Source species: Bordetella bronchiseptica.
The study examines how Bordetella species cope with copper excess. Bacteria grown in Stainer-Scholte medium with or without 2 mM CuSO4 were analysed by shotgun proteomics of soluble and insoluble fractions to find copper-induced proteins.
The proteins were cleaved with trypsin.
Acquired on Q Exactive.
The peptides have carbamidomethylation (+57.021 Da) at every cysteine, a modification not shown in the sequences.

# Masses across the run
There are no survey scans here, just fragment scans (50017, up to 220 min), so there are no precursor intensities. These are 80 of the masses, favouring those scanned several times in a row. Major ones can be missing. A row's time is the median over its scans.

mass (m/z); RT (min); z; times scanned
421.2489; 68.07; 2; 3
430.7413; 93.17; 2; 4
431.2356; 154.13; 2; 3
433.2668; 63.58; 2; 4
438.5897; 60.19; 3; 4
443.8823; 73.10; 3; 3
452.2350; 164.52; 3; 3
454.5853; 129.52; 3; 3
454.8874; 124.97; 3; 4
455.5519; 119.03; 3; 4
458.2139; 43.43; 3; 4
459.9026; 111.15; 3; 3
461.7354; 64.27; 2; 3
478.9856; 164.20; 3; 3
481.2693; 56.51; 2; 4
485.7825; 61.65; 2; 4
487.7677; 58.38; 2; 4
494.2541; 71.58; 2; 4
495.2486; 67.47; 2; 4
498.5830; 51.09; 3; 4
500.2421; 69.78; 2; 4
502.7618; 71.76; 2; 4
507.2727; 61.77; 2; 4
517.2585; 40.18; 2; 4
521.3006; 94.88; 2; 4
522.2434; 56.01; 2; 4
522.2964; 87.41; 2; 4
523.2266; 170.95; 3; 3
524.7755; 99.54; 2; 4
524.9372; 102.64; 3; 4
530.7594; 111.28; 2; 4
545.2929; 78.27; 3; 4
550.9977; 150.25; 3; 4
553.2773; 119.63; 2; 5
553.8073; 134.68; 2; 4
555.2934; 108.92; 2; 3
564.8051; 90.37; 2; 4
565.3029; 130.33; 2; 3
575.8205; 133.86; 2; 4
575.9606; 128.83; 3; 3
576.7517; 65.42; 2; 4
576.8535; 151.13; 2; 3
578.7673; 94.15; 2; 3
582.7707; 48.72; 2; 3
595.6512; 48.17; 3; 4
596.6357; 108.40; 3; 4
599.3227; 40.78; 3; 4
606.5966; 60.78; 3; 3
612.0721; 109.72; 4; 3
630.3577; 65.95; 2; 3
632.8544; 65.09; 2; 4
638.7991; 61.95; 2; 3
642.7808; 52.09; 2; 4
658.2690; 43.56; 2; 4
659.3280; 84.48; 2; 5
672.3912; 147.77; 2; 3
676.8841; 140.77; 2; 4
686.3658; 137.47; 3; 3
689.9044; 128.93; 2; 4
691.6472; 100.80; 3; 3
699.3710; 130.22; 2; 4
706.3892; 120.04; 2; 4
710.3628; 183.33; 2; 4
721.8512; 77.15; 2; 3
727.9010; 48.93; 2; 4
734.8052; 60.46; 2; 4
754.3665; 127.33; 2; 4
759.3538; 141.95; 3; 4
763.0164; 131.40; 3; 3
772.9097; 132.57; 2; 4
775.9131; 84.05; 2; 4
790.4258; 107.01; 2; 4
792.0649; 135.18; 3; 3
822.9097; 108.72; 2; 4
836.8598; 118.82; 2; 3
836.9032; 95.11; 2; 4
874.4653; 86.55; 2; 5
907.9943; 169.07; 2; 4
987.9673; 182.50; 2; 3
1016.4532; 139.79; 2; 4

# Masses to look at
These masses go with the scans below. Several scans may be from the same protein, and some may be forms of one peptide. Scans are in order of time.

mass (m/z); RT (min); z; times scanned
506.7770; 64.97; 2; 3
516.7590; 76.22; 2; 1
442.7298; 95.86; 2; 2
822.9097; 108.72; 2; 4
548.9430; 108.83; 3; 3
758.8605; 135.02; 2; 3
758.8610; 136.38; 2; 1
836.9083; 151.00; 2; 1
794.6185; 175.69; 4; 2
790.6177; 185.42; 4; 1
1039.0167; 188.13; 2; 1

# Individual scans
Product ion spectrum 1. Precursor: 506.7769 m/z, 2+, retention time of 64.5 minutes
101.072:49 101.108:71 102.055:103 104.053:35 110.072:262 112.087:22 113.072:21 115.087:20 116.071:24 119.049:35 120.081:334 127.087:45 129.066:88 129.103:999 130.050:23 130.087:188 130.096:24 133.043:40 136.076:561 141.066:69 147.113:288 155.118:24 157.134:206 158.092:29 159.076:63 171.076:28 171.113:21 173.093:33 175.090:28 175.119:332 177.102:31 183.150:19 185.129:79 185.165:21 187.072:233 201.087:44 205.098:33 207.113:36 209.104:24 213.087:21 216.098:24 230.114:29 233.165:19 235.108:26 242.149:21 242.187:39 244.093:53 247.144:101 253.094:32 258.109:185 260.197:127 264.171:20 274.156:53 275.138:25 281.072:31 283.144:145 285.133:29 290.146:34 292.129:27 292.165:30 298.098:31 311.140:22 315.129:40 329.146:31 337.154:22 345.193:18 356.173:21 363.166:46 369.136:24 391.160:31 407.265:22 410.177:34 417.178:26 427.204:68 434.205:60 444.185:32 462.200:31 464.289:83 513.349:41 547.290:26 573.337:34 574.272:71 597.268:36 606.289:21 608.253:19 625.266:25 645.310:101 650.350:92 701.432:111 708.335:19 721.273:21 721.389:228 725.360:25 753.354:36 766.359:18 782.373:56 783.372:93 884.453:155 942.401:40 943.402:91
Fragment ions: [(147.113, "y1 +K"), (260.197, "y2 +L"), (407.265, "y3 +F"), (464.289, "y4 +G"), (650.350, "y6 +GE"), (721.389, "y7 +A"), (884.453, "y8 +Y"), (292.165, "b2 +KY"), (275.138, "b5^2 +AGE"), (606.289, "b6 +G"), (753.354, "b7 +F"), (129.103, "y1-H2O"), (130.087, "y1-NH3"), (242.187, "y2-H2O"), (274.156, "b2-H2O"), (345.193, "b3-H2O"), (101.108, "a1"), (264.171, "a2"), (725.360, "a7"), (244.093, "internal-GEG"), (258.109, "internal-AGE"), (292.129, "internal-YAG"), (315.129, "internal-AGEG"), (391.160, "internal-GEGF"), (102.055, "imm. E"), (120.081, "imm. F"), (136.076, "imm. Y")]
Candidates:
1. KYAGEGFLK (prob. 99%)
Likely interfering peptide: IAGEAMCHAFHDR/3 at m/z 505.56, with y1 175.119, b2 185.129, b3 242.149, y2 290.146, y3 427.204, y4 574.272, y5 645.310, y6 782.373, y7 942.401

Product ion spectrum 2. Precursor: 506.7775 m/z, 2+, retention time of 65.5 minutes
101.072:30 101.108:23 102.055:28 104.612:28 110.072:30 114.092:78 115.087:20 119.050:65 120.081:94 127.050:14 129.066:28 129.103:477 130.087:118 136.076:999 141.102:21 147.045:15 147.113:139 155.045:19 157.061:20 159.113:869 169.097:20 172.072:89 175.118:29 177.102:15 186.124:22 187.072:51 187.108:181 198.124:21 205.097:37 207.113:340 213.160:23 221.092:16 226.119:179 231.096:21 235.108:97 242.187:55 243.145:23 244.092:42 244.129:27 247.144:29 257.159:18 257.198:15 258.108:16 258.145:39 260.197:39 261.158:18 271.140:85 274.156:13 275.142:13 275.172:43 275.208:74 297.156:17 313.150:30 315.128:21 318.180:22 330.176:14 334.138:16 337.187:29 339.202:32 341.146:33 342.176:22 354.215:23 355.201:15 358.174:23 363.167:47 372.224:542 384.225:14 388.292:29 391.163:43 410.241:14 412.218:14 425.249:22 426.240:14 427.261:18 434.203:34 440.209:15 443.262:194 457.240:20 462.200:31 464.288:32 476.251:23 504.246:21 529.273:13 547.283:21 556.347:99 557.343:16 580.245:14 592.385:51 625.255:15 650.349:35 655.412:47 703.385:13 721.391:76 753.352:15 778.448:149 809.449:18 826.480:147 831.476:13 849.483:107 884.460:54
Fragment ions: no ion series assigned
Candidates: no peptide assigned
Seems to contain ions of: SVGNVIAPQK/2 at m/z 506.79, with y1 147.113, b2 187.108, b3 244.129, y2 275.172, b4 358.174, y3 372.224, y4 443.262, b5 457.240, y5 556.347, y6 655.412, y8 826.480

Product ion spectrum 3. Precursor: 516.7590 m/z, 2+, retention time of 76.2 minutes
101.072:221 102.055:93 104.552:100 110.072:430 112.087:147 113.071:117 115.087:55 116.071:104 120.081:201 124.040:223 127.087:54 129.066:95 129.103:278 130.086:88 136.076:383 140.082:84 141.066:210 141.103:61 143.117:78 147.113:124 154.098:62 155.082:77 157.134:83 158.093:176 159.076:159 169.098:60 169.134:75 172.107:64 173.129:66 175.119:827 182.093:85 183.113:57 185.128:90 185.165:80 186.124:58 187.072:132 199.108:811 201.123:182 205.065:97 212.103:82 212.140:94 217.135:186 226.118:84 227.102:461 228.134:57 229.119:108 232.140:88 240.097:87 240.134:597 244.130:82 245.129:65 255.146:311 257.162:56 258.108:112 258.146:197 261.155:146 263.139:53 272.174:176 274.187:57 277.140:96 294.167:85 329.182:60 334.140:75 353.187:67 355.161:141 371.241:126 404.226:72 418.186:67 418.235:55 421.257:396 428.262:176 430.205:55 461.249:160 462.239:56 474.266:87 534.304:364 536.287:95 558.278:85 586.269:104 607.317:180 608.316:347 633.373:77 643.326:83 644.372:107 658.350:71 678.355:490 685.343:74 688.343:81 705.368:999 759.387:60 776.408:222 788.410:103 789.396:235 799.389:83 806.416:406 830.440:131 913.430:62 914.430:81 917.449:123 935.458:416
Fragment ions: [(175.119, "y1 +R"), (274.187, "y2 +V"), (421.257, "y3 +F"), (536.287, "y4 +D"), (607.317, "y5 +A"), (678.355, "y6 +A"), (806.416, "y7 +Q"), (935.458, "y8 +E"), (227.102, "b2 +PE"), (355.161, "b3 +Q"), (158.093, "y1-NH3"), (257.162, "y2-NH3"), (404.226, "y3-NH3"), (788.410, "y7-H2O"), (789.396, "y7-NH3"), (917.449, "y8-H2O"), (199.108, "a2"), (258.108, "internal-AAD"), (334.140, "internal-ADF"), (101.072, "imm. Q"), (102.055, "imm. E"), (112.087, "imm. R-NH3"), (120.081, "imm. F")]
Candidates:
1. PEQAADFVR (prob. 99%)

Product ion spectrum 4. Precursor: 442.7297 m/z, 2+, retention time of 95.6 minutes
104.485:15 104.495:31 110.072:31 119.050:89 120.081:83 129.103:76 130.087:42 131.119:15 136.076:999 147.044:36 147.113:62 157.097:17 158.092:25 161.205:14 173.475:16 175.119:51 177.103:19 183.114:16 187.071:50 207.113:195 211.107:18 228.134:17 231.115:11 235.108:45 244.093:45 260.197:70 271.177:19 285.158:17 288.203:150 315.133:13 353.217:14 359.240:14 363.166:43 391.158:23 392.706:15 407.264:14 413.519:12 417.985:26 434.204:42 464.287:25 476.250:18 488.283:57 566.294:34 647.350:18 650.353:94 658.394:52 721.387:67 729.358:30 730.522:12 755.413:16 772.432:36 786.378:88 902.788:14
Compared with scan 1, the neutral mass is about 128.09 Da lighter. Recurring here: that scan's y1, y2, y3, y4, y6 and y7.
Fragment ions: [(147.113, "y1 +K"), (260.197, "y2 +L"), (407.264, "y3 +F"), (464.287, "y4 +G"), (650.353, "y6 +GE"), (721.387, "y7 +A"), (235.108, "b2 +YA"), (129.103, "y1-H2O"), (130.087, "y1-NH3"), (207.113, "a2"), (187.071, "internal-GE"), (244.093, "internal-GEG"), (391.158, "internal-GEGF"), (120.081, "imm. F"), (136.076, "imm. Y")]
Candidates:
1. YAGEGFLK (prob. 99%)

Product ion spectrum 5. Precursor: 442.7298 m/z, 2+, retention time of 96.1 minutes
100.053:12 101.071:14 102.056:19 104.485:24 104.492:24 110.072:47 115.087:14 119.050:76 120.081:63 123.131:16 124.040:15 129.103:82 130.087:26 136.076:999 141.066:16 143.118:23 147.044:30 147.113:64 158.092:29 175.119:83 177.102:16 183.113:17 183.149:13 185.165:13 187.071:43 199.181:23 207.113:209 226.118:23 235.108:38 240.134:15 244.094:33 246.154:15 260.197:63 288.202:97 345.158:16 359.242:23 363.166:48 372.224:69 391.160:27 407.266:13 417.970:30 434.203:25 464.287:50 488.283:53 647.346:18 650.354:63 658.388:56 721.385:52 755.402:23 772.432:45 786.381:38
The same precursor as scan 4. Shared peaks include that scan's b2, y1, y2, y3, y4, y6 and y7.
Fragment ions: [(147.113, "y1 +K"), (260.197, "y2 +L"), (407.266, "y3 +F"), (464.287, "y4 +G"), (650.354, "y6 +GE"), (721.385, "y7 +A"), (235.108, "b2 +YA"), (129.103, "y1-H2O"), (130.087, "y1-NH3"), (207.113, "a2"), (187.071, "internal-GE"), (244.094, "internal-GEG"), (391.160, "internal-GEGF"), (102.056, "imm. E"), (120.081, "imm. F"), (136.076, "imm. Y")]
Candidates:
1. YAGEGFLK (prob. 99%)
Likely interfering peptide: LNGIEIAR/2 at m/z 443.26, with y1 175.119, y2 246.154, y3 359.242, y4 488.283, y6 658.388, y7 772.432

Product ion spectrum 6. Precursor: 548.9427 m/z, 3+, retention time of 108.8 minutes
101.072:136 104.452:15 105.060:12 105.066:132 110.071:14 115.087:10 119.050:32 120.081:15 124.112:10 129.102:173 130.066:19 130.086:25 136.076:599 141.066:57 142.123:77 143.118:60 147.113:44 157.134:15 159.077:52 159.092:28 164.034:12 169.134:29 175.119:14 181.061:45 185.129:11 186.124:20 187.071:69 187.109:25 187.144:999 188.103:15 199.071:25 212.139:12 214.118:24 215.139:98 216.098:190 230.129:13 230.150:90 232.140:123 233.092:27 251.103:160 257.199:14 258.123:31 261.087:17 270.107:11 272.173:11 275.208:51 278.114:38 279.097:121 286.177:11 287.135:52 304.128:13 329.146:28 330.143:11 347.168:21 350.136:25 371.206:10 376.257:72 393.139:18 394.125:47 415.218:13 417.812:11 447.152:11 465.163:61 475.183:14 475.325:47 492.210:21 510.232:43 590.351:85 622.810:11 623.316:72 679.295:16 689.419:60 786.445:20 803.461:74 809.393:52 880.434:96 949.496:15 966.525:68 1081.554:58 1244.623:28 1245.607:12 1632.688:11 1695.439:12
Fragment ions: [(147.113, "y1 +K"), (275.208, "y2 +K"), (376.257, "y3 +T"), (475.325, "y4 +V"), (590.351, "y5 +D"), (689.419, "y6 +V"), (803.461, "y7 +N"), (966.525, "y8 +Y"), (1081.554, "y9 +D"), (1244.623, "y10 +Y"), (622.810, "y10^2"), (215.139, "b2 +TI"), (286.177, "b3 +A"), (679.295, "b6 +DYD"), (129.102, "y1-H2O"), (130.086, "y1-NH3"), (257.199, "y2-H2O"), (786.445, "y7-NH3"), (949.496, "y8-NH3"), (187.144, "a2"), (157.134, "internal-IA-CO"), (159.077, "internal-AD-CO"), (185.129, "internal-IA"), (186.124, "internal-NV-CO"), (187.071, "internal-AD"), (212.139, "internal-TK-H2O"), (214.118, "internal-NV"), (230.150, "internal-TK"), (251.103, "internal-DY-CO"), (278.114, "internal-YN"), (279.097, "internal-DY"), (329.146, "internal-NVD"), (350.136, "internal-ADY"), (393.139, "internal-DYN"), (394.125, "internal-DYD"), (415.218, "internal-VDVT"), (465.163, "internal-ADYD"), (492.210, "internal-DYNV"), (136.076, "imm. Y")]
Candidates:
1. TIADYDYNVDVTKK (prob. 99%)

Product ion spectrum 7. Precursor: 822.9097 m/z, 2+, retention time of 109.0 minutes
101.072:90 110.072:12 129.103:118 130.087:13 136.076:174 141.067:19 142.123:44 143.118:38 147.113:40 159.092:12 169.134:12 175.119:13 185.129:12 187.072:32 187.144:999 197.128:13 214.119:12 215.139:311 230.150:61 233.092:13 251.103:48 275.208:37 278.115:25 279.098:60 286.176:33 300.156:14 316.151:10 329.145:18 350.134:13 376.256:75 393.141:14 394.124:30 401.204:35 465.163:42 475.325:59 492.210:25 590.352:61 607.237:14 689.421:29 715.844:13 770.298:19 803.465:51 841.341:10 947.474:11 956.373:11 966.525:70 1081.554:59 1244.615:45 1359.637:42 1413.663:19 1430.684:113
The same neutral mass as scan 6, in a different charge state and at about the same time. Recurring here: scan 6's y3, y4, y5, y6, y7, y8, y9 and y10.
Fragment ions: [(147.113, "y1 +K"), (275.208, "y2 +K"), (376.256, "y3 +T"), (475.325, "y4 +V"), (590.352, "y5 +D"), (689.421, "y6 +V"), (803.465, "y7 +N"), (966.525, "y8 +Y"), (1081.554, "y9 +D"), (1244.615, "y10 +Y"), (1359.637, "y11 +D"), (1430.684, "y12 +A"), (715.844, "y12^2"), (215.139, "b2 +TI"), (286.176, "b3 +A"), (401.204, "b4 +D"), (129.103, "y1-H2O"), (130.087, "y1-NH3"), (1413.663, "y12-NH3"), (197.128, "b2-H2O"), (187.144, "a2"), (185.129, "internal-IA"), (187.072, "internal-AD"), (214.119, "internal-NV"), (230.150, "internal-TK"), (251.103, "internal-DY-CO"), (278.115, "internal-YN"), (279.098, "internal-DY"), (300.156, "internal-IAD"), (316.151, "internal-DVT"), (329.145, "internal-NVD"), (350.134, "internal-ADY"), (393.141, "internal-DYN"), (394.124, "internal-DYD"), (465.163, "internal-ADYD"), (492.210, "internal-DYNV"), (136.076, "imm. Y")]
Candidates:
1. TIADYDYNVDVTKK (prob. 99%)

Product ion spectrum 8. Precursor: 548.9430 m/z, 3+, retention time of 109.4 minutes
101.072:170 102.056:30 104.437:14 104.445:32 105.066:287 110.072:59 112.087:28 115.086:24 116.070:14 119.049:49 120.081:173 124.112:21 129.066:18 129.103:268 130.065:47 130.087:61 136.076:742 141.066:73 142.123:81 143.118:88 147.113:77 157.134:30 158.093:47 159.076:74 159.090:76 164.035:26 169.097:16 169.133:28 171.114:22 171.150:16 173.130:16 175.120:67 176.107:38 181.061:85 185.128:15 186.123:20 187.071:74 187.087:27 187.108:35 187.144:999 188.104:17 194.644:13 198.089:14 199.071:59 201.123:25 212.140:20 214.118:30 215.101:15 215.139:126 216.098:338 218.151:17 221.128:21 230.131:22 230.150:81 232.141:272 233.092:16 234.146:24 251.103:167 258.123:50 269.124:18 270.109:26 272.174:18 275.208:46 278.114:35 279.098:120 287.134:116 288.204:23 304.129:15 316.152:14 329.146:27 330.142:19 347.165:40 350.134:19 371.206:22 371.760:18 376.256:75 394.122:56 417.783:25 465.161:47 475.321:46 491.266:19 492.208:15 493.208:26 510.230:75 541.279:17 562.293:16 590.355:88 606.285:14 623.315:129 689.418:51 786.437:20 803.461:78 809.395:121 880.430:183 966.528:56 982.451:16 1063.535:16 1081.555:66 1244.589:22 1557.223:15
The same precursor as scan 6. Shared peaks include scan 6's y2, y3, y4, y5, y6, y7, y8 and y9.
Fragment ions: [(147.113, "y1 +K"), (275.208, "y2 +K"), (376.256, "y3 +T"), (475.321, "y4 +V"), (590.355, "y5 +D"), (689.418, "y6 +V"), (803.461, "y7 +N"), (966.528, "y8 +Y"), (1081.555, "y9 +D"), (541.279, "y9^2"), (215.139, "b2 +TI"), (129.103, "y1-H2O"), (130.087, "y1-NH3"), (786.437, "y7-NH3"), (1063.535, "y9-H2O"), (187.144, "a2"), (316.152, "internal-DVT"), (329.146, "internal-NVD"), (350.134, "internal-ADY"), (394.122, "internal-DYD"), (465.161, "internal-ADYD"), (492.208, "internal-DYNV"), (136.076, "imm. Y")]
Candidates:
1. TIADYDYNVDVTKK (prob. 99%)

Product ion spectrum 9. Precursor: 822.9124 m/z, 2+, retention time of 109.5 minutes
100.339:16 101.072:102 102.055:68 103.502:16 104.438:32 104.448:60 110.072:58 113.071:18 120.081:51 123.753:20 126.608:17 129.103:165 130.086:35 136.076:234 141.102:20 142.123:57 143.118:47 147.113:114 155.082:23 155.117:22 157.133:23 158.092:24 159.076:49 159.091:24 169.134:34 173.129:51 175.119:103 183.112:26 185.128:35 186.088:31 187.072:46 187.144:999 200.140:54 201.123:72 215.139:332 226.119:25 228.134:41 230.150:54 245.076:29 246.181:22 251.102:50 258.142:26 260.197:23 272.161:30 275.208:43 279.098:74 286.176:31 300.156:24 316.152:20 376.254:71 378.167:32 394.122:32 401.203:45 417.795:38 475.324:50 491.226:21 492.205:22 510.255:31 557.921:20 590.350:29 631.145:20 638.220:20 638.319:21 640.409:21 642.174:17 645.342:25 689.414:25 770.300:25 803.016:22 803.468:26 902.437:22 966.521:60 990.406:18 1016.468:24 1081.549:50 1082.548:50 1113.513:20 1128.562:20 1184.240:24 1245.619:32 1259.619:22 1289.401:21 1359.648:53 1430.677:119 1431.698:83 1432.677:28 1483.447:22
The same neutral mass as scan 8, at another charge and at about the same time. Shared peaks include scan 8's y2, y3, y4, y5, y6, y7, y8 and y9.
Fragment ions: [(147.113, "y1 +K"), (275.208, "y2 +K"), (376.254, "y3 +T"), (475.324, "y4 +V"), (590.350, "y5 +D"), (689.414, "y6 +V"), (803.468, "y7 +N"), (966.521, "y8 +Y"), (1081.549, "y9 +D"), (1359.648, "y11 +DY"), (1430.677, "y12 +A"), (215.139, "b2 +TI"), (286.176, "b3 +A"), (401.203, "b4 +D"), (129.103, "y1-H2O"), (130.086, "y1-NH3"), (187.144, "a2"), (157.133, "internal-IA-CO"), (159.076, "internal-AD-CO"), (173.129, "internal-VT-CO"), (183.112, "internal-VT-H2O"), (185.128, "internal-IA"), (187.072, "internal-AD"), (201.123, "internal-VT"), (230.150, "internal-TK"), (251.102, "internal-DY-CO"), (279.098, "internal-DY"), (300.156, "internal-IAD"), (316.152, "internal-DVT"), (394.122, "internal-DYD"), (492.205, "internal-DYNV"), (136.076, "imm. Y"), (1082.548, "y9 iso1")]
Candidates:
1. TIADYDYNVDVTKK (prob. 99%)

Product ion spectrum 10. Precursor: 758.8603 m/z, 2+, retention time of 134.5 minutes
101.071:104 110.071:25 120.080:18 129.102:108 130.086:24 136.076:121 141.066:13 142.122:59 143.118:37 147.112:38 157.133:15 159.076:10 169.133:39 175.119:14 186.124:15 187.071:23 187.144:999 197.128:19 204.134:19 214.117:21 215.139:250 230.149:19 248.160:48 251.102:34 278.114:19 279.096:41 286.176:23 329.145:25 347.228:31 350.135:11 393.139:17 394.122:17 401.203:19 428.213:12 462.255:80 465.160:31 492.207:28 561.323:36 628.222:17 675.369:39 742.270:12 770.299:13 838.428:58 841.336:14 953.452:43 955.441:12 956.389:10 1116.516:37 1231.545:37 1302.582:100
Compared with scan 7, this peptide measures about 128.10 Da lighter. Shared peaks include that scan's b2, b3, b4 and y1. Shifted by that mass: that scan's y3 to 248.160 (y2 here), y4 to 347.228 (y3 here), y5 to 462.255 (y4 here), y6 to 561.323 (y5 here), y7 to 675.369 (y6 here).
Fragment ions: [(147.112, "y1 +K"), (248.160, "y2 +T"), (347.228, "y3 +V"), (462.255, "y4 +D"), (561.323, "y5 +V"), (675.369, "y6 +N"), (838.428, "y7 +Y"), (953.452, "y8 +D"), (1116.516, "y9 +Y"), (1231.545, "y10 +D"), (1302.582, "y11 +A"), (215.139, "b2 +TI"), (286.176, "b3 +A"), (401.203, "b4 +D"), (956.389, "b8"), (129.102, "y1-H2O"), (130.086, "y1-NH3"), (230.149, "y2-H2O"), (197.128, "b2-H2O"), (187.144, "a2"), (159.076, "internal-AD-CO"), (186.124, "internal-NV-CO"), (187.071, "internal-AD"), (214.117, "internal-NV"), (251.102, "internal-DY-CO"), (278.114, "internal-YN"), (279.096, "internal-DY"), (329.145, "internal-NVD"), (350.135, "internal-ADY"), (393.139, "internal-DYN"), (394.122, "internal-DYD"), (428.213, "internal-NVDV"), (465.160, "internal-ADYD"), (492.207, "internal-DYNV"), (136.076, "imm. Y")]
Candidates:
1. TIADYDYNVDVTK (prob. 99%)

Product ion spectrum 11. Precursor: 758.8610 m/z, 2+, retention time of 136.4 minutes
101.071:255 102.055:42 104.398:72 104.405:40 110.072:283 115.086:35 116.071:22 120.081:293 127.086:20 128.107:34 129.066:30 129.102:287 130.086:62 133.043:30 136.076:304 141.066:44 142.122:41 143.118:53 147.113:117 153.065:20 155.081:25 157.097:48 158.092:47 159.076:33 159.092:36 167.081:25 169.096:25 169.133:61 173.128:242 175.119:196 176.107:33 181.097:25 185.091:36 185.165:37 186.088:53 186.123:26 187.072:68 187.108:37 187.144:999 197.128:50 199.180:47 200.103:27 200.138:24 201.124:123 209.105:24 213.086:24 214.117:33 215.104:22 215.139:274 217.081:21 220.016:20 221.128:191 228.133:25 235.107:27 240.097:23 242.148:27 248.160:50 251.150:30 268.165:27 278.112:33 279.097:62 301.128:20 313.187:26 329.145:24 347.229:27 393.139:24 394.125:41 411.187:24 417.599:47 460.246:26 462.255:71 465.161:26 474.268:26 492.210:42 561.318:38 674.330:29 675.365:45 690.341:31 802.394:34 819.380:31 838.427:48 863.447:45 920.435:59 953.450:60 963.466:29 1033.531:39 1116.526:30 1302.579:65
The same precursor as scan 10, but 2 min later. The peaks in common include that scan's y3, y4, y5, y6, y7, y8, y9 and y11.
Fragment ions: [(147.113, "y1 +K"), (248.160, "y2 +T"), (347.229, "y3 +V"), (462.255, "y4 +D"), (561.318, "y5 +V"), (675.365, "y6 +N"), (838.427, "y7 +Y"), (953.450, "y8 +D"), (1116.526, "y9 +Y"), (1302.579, "y11 +AD"), (215.139, "b2 +TI"), (129.102, "y1-H2O"), (130.086, "y1-NH3"), (197.128, "b2-H2O"), (268.165, "b3-H2O"), (187.144, "a2"), (329.145, "internal-NVD"), (393.139, "internal-DYN"), (394.125, "internal-DYD"), (465.161, "internal-ADYD"), (492.210, "internal-DYNV"), (136.076, "imm. Y")]
Candidates:
1. TIADYDYNVDVTK (prob. 99%)

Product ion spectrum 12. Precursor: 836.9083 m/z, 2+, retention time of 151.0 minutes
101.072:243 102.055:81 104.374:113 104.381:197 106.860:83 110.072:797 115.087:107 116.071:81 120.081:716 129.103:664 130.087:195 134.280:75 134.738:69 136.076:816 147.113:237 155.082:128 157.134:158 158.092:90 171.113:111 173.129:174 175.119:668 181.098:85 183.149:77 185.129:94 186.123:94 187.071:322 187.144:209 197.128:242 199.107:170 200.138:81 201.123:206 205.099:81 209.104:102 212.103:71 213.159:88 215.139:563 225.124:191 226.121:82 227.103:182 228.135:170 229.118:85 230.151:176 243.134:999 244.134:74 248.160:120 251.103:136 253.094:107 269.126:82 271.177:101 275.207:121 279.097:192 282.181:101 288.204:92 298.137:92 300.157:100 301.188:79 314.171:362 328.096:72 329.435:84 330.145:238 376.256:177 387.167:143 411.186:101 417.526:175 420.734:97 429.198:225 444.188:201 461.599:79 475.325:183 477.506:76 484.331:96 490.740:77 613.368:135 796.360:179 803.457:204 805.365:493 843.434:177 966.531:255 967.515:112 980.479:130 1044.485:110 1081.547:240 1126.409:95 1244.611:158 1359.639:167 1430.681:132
Compared with scan 9, this peptide measures about 27.99 Da heavier. Recurring here: that scan's y2, y3, y4, y7, y8, y9, y11 and y12. Moved by the same mass: that scan's b2 to 243.134, b3 to 314.171, b4 to 429.198.
Fragment ions: [(147.113, "y1 +K"), (275.207, "y2 +K"), (376.256, "y3 +T"), (475.325, "y4 +V"), (803.457, "y7 +NVD"), (966.531, "y8 +Y"), (1081.547, "y9 +D"), (1244.611, "y10 +Y"), (1359.639, "y11 +D"), (1430.681, "y12 +A"), (243.134, "b2 +(fo)-TI"), (314.171, "b3 +A"), (429.198, "b4 +D"), (129.103, "y1-H2O"), (130.087, "y1-NH3"), (225.124, "b2-H2O"), (411.186, "b4-H2O"), (102.055, "a1"), (215.139, "a2"), (300.157, "internal-IAD"), (136.076, "imm. Y")]
Candidates:
1. (fo)-TIADYDYNVDVTKK (prob. 85%)

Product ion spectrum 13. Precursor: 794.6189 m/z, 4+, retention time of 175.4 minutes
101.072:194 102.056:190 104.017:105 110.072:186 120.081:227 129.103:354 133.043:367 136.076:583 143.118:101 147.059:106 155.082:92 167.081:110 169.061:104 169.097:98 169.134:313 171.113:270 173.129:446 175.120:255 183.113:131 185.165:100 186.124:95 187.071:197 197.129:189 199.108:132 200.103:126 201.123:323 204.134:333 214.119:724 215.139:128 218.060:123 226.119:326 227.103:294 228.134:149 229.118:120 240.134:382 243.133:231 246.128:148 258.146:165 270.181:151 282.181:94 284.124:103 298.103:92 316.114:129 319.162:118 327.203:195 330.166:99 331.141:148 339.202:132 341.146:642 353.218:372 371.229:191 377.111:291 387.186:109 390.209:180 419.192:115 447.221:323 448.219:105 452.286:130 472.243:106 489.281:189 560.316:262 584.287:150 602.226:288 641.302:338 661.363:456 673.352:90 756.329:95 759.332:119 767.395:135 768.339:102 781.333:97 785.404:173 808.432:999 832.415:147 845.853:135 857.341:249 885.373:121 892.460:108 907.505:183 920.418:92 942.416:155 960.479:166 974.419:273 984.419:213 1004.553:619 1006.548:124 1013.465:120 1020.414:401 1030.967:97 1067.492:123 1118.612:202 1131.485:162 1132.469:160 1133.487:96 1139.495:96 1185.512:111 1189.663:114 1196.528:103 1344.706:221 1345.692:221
Fragment ions: [(204.134, "y2 +GK"), (319.162, "y3 +D"), (447.221, "y5 +GA"), (641.302, "y7 +GH"), (756.329, "y8 +D"), (885.373, "y9 +E"), (1013.465, "y10 +K"), (1185.512, "y12 +GD"), (781.333, "y15^2 +TM(ox)Q"), (845.853, "y16^2 +E"), (974.419, "y19^2 +GSL"), (1030.967, "y20^2 +L"), (1139.495, "y22^2 +GC"), (171.113, "b2 +LG"), (270.181, "b3 +V"), (371.229, "b4 +T"), (785.404, "b8"), (129.103, "y1-H2O"), (186.124, "y2-H2O"), (353.218, "b4-H2O"), (452.286, "b5-H2O"), (767.395, "b8-H2O"), (143.118, "a2"), (101.072, "imm. Q"), (102.056, "imm. E"), (110.072, "imm. H"), (133.043, "imm. C(cam)")]
Candidates:
1. LGVTVEGELGCLGSLETM(ox)QGDKEDGHGADGK (prob. 99%)
Likely interfering peptide: VNLEFTDMTDVM(ox)R/2 at m/z 793.86, with y1 175.120, b2 214.119, b3 327.203, y6 768.339, y8 984.419, y9 1131.485

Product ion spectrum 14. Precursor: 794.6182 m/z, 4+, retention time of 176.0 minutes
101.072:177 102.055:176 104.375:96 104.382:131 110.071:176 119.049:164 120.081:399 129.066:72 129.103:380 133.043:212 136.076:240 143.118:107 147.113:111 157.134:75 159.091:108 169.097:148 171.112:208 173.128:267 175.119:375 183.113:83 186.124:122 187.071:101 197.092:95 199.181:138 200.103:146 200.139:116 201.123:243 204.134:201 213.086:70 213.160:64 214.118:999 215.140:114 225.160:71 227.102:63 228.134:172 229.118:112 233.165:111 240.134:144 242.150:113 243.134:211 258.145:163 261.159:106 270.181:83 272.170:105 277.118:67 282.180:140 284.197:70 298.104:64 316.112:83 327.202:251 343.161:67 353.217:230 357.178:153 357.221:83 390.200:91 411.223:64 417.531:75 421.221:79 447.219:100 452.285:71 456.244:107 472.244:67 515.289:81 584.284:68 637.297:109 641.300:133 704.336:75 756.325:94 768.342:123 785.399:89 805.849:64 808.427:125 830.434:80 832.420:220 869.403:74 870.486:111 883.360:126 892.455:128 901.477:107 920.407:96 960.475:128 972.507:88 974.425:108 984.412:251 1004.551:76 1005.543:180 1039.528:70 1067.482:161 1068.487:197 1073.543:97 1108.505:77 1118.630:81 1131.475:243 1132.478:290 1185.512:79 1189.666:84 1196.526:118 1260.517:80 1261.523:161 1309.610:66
Same precursor as scan 13. Recurring here: scan 13's b3, b8, y2, y5, y7, y8, y12 and y19^2.
Fragment ions: [(147.113, "y1 +K"), (204.134, "y2 +G"), (390.200, "y4 +AD"), (447.219, "y5 +G"), (584.284, "y6 +H"), (641.300, "y7 +G"), (756.325, "y8 +D"), (1185.512, "y12"), (974.425, "y19^2"), (171.112, "b2 +LG"), (270.181, "b3 +V"), (785.399, "b8"), (129.103, "y1-H2O"), (186.124, "y2-H2O"), (353.217, "b4-H2O"), (452.285, "b5-H2O"), (143.118, "a2"), (101.072, "imm. Q"), (102.055, "imm. E"), (110.071, "imm. H"), (133.043, "imm. C(cam)")]
Candidates:
1. LGVTVEGELGCLGSLETM(ox)QGDKEDGHGADGK (prob. 90%)
Likely interfering peptide: VNLEFTDM(ox)TDVMR/2 at m/z 793.86, with y1 175.119, b2 214.118, b3 327.202, b4 456.244, y6 768.342, y7 883.360, y8 984.412, y9 1131.475, y10 1260.517

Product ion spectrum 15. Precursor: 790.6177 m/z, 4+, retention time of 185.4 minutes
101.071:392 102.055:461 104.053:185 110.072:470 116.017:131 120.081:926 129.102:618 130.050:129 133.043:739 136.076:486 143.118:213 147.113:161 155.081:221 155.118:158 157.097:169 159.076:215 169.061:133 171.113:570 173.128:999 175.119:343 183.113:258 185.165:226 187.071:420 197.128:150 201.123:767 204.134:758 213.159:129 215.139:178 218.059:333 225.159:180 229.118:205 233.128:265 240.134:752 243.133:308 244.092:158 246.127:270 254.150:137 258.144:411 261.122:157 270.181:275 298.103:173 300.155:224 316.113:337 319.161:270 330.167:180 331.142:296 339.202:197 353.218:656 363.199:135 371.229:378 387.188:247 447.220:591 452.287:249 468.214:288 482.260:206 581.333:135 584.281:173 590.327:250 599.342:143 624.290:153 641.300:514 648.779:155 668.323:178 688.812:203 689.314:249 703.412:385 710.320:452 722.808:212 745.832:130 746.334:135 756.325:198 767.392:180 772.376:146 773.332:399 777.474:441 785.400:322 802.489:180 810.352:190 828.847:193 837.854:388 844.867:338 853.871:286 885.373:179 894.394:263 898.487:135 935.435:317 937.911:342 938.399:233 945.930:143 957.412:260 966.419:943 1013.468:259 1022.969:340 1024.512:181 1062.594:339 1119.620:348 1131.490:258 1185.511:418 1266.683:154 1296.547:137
Relative to scan 14, this peptide measures about 16.00 Da lighter. Shared peaks include scan 14's b8, y1, y2, y5, y6, y7, y8 and y12. Shifted by that mass, divided by the ion's charge: that scan's y19^2 to 966.419.
Fragment ions: [(147.113, "y1 +K"), (204.134, "y2 +G"), (319.161, "y3 +D"), (447.220, "y5 +GA"), (584.281, "y6 +H"), (641.300, "y7 +G"), (756.325, "y8 +D"), (885.373, "y9 +E"), (1013.468, "y10 +K"), (1185.511, "y12 +GD"), (722.808, "y14^2 +MQ"), (773.332, "y15^2 +T"), (837.854, "y16^2 +E"), (894.394, "y17^2 +L"), (937.911, "y18^2 +S"), (966.419, "y19^2 +G"), (1022.969, "y20^2 +L"), (1131.490, "y22^2 +GC"), (171.113, "b2 +LG"), (270.181, "b3 +V"), (371.229, "b4 +T"), (599.342, "b6 +VE"), (785.400, "b8 +GE"), (898.487, "b9 +L"), (129.102, "y1-H2O"), (1296.547, "y13-NH3"), (648.779, "y13-NH3^2"), (828.847, "y16-H2O^2"), (957.412, "y19-H2O^2"), (353.218, "b4-H2O"), (452.287, "b5-H2O"), (581.333, "b6-H2O"), (767.392, "b8-H2O"), (143.118, "a2"), (240.134, "internal-GVT-H2O"), (244.092, "internal-GAD"), (258.144, "internal-GVT"), (298.103, "internal-EGE-H2O"), (300.155, "internal-GEL"), (316.113, "internal-EGE"), (330.167, "internal-TVE"), (331.142, "internal-LGC"), (387.188, "internal-TVEG"), (101.071, "imm. Q"), (102.055, "imm. E"), (104.053, "imm. M"), (110.072, "imm. H"), (133.043, "imm. C(cam)")]
Candidates:
1. LGVTVEGELGCLGSLETMQGDKEDGHGADGK (prob. 99%)

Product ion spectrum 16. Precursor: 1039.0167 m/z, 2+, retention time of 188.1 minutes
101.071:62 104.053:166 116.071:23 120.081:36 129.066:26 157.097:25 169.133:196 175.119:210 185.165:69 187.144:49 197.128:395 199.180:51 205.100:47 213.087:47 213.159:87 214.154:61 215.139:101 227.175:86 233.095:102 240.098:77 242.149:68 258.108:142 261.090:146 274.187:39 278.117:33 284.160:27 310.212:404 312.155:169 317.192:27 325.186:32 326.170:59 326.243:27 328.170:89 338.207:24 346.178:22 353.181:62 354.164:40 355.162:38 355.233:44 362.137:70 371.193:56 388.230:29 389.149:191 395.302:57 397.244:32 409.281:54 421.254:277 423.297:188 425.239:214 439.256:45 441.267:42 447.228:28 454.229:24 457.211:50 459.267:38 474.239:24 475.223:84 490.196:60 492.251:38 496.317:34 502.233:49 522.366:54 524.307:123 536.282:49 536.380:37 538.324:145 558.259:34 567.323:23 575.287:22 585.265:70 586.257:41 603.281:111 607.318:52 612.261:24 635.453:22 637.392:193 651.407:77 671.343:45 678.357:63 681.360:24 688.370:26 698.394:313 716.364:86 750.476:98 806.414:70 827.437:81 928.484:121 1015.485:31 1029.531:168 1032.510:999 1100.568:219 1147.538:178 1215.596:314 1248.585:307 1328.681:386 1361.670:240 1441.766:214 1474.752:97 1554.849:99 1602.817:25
Relative to scan 3, this peptide measures about 1044.52 Da heavier. Shared peaks include scan 3's y1, y2, y3, y4, y5, y6 and y7.
Fragment ions: [(175.119, "y1 +R"), (274.187, "y2 +V"), (421.254, "y3 +F"), (536.282, "y4 +D"), (607.318, "y5 +A"), (678.357, "y6 +A"), (806.414, "y7 +Q"), (1032.510, "y9 +PE"), (1147.538, "y10 +D"), (1248.585, "y11 +T"), (1361.670, "y12 +L"), (1474.752, "y13 +L"), (1602.817, "y14 +Q"), (215.139, "b2 +LT"), (346.178, "b3 +M"), (475.223, "b4 +E"), (603.281, "b5 +Q"), (716.364, "b6 +L"), (1015.485, "y9-NH3"), (197.128, "b2-H2O"), (328.170, "b3-H2O"), (457.211, "b4-H2O"), (585.265, "b5-H2O"), (586.257, "b5-NH3"), (187.144, "a2"), (447.228, "a4"), (575.287, "a5"), (688.370, "a6"), (258.108, "internal-AAD"), (353.181, "internal-EQL-H2O"), (355.162, "internal-PEQ"), (355.233, "internal-QLL"), (362.137, "internal-TME"), (371.193, "internal-EQL"), (389.149, "internal-MEQ"), (490.196, "internal-TMEQ"), (502.233, "internal-MEQL"), (612.261, "internal-PEQAAD"), (101.071, "imm. Q"), (104.053, "imm. M"), (120.081, "imm. F")]
Candidates:
1. LTMEQLLTDPEQAADFVR (prob. 99%)
Likely interfering peptide: VLDPVLIIDATTEPAAAAAAR/2 at m/z 1039.58, with b2 213.159, y3 317.192, y4 388.230, b4 425.239, y5 459.267, b5 524.307, b6 637.392, y8 698.394, b7 750.476, y9 827.437, y10 928.484, y11 1029.531, y12 1100.568, y13 1215.596, y14 1328.681, y15 1441.766, y16 1554.849

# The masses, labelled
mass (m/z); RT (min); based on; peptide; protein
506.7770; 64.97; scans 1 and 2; KYAGEGFLK; fba
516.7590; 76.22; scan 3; PEQAADFVR; fba
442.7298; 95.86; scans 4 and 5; YAGEGFLK; fba
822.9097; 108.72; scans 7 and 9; TIADYDYNVDVTKK; fba
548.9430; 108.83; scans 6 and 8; TIADYDYNVDVTKK; fba
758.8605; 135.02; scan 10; TIADYDYNVDVTK; fba
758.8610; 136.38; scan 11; TIADYDYNVDVTK; fba
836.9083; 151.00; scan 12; (fo)-TIADYDYNVDVTKK; fba
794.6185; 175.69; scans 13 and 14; LGVTVEGELGCLGSLETM(ox)QGDKEDGHGADGK; fba
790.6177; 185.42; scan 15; LGVTVEGELGCLGSLETMQGDKEDGHGADGK; fba
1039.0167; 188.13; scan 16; LTMEQLLTDPEQAADFVR; fba

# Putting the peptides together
- Scans 1, 3, 4, 5, 6, 7, 8, 9, 10, 11, 12, 13, 14, 15 and 16: 7 peptides of Fructose-1,6-bisphosphate aldolase (fba, A0A0H3LJI9). These scans cover residues 55-63, 114-127 and 135-183 of its 354 residues.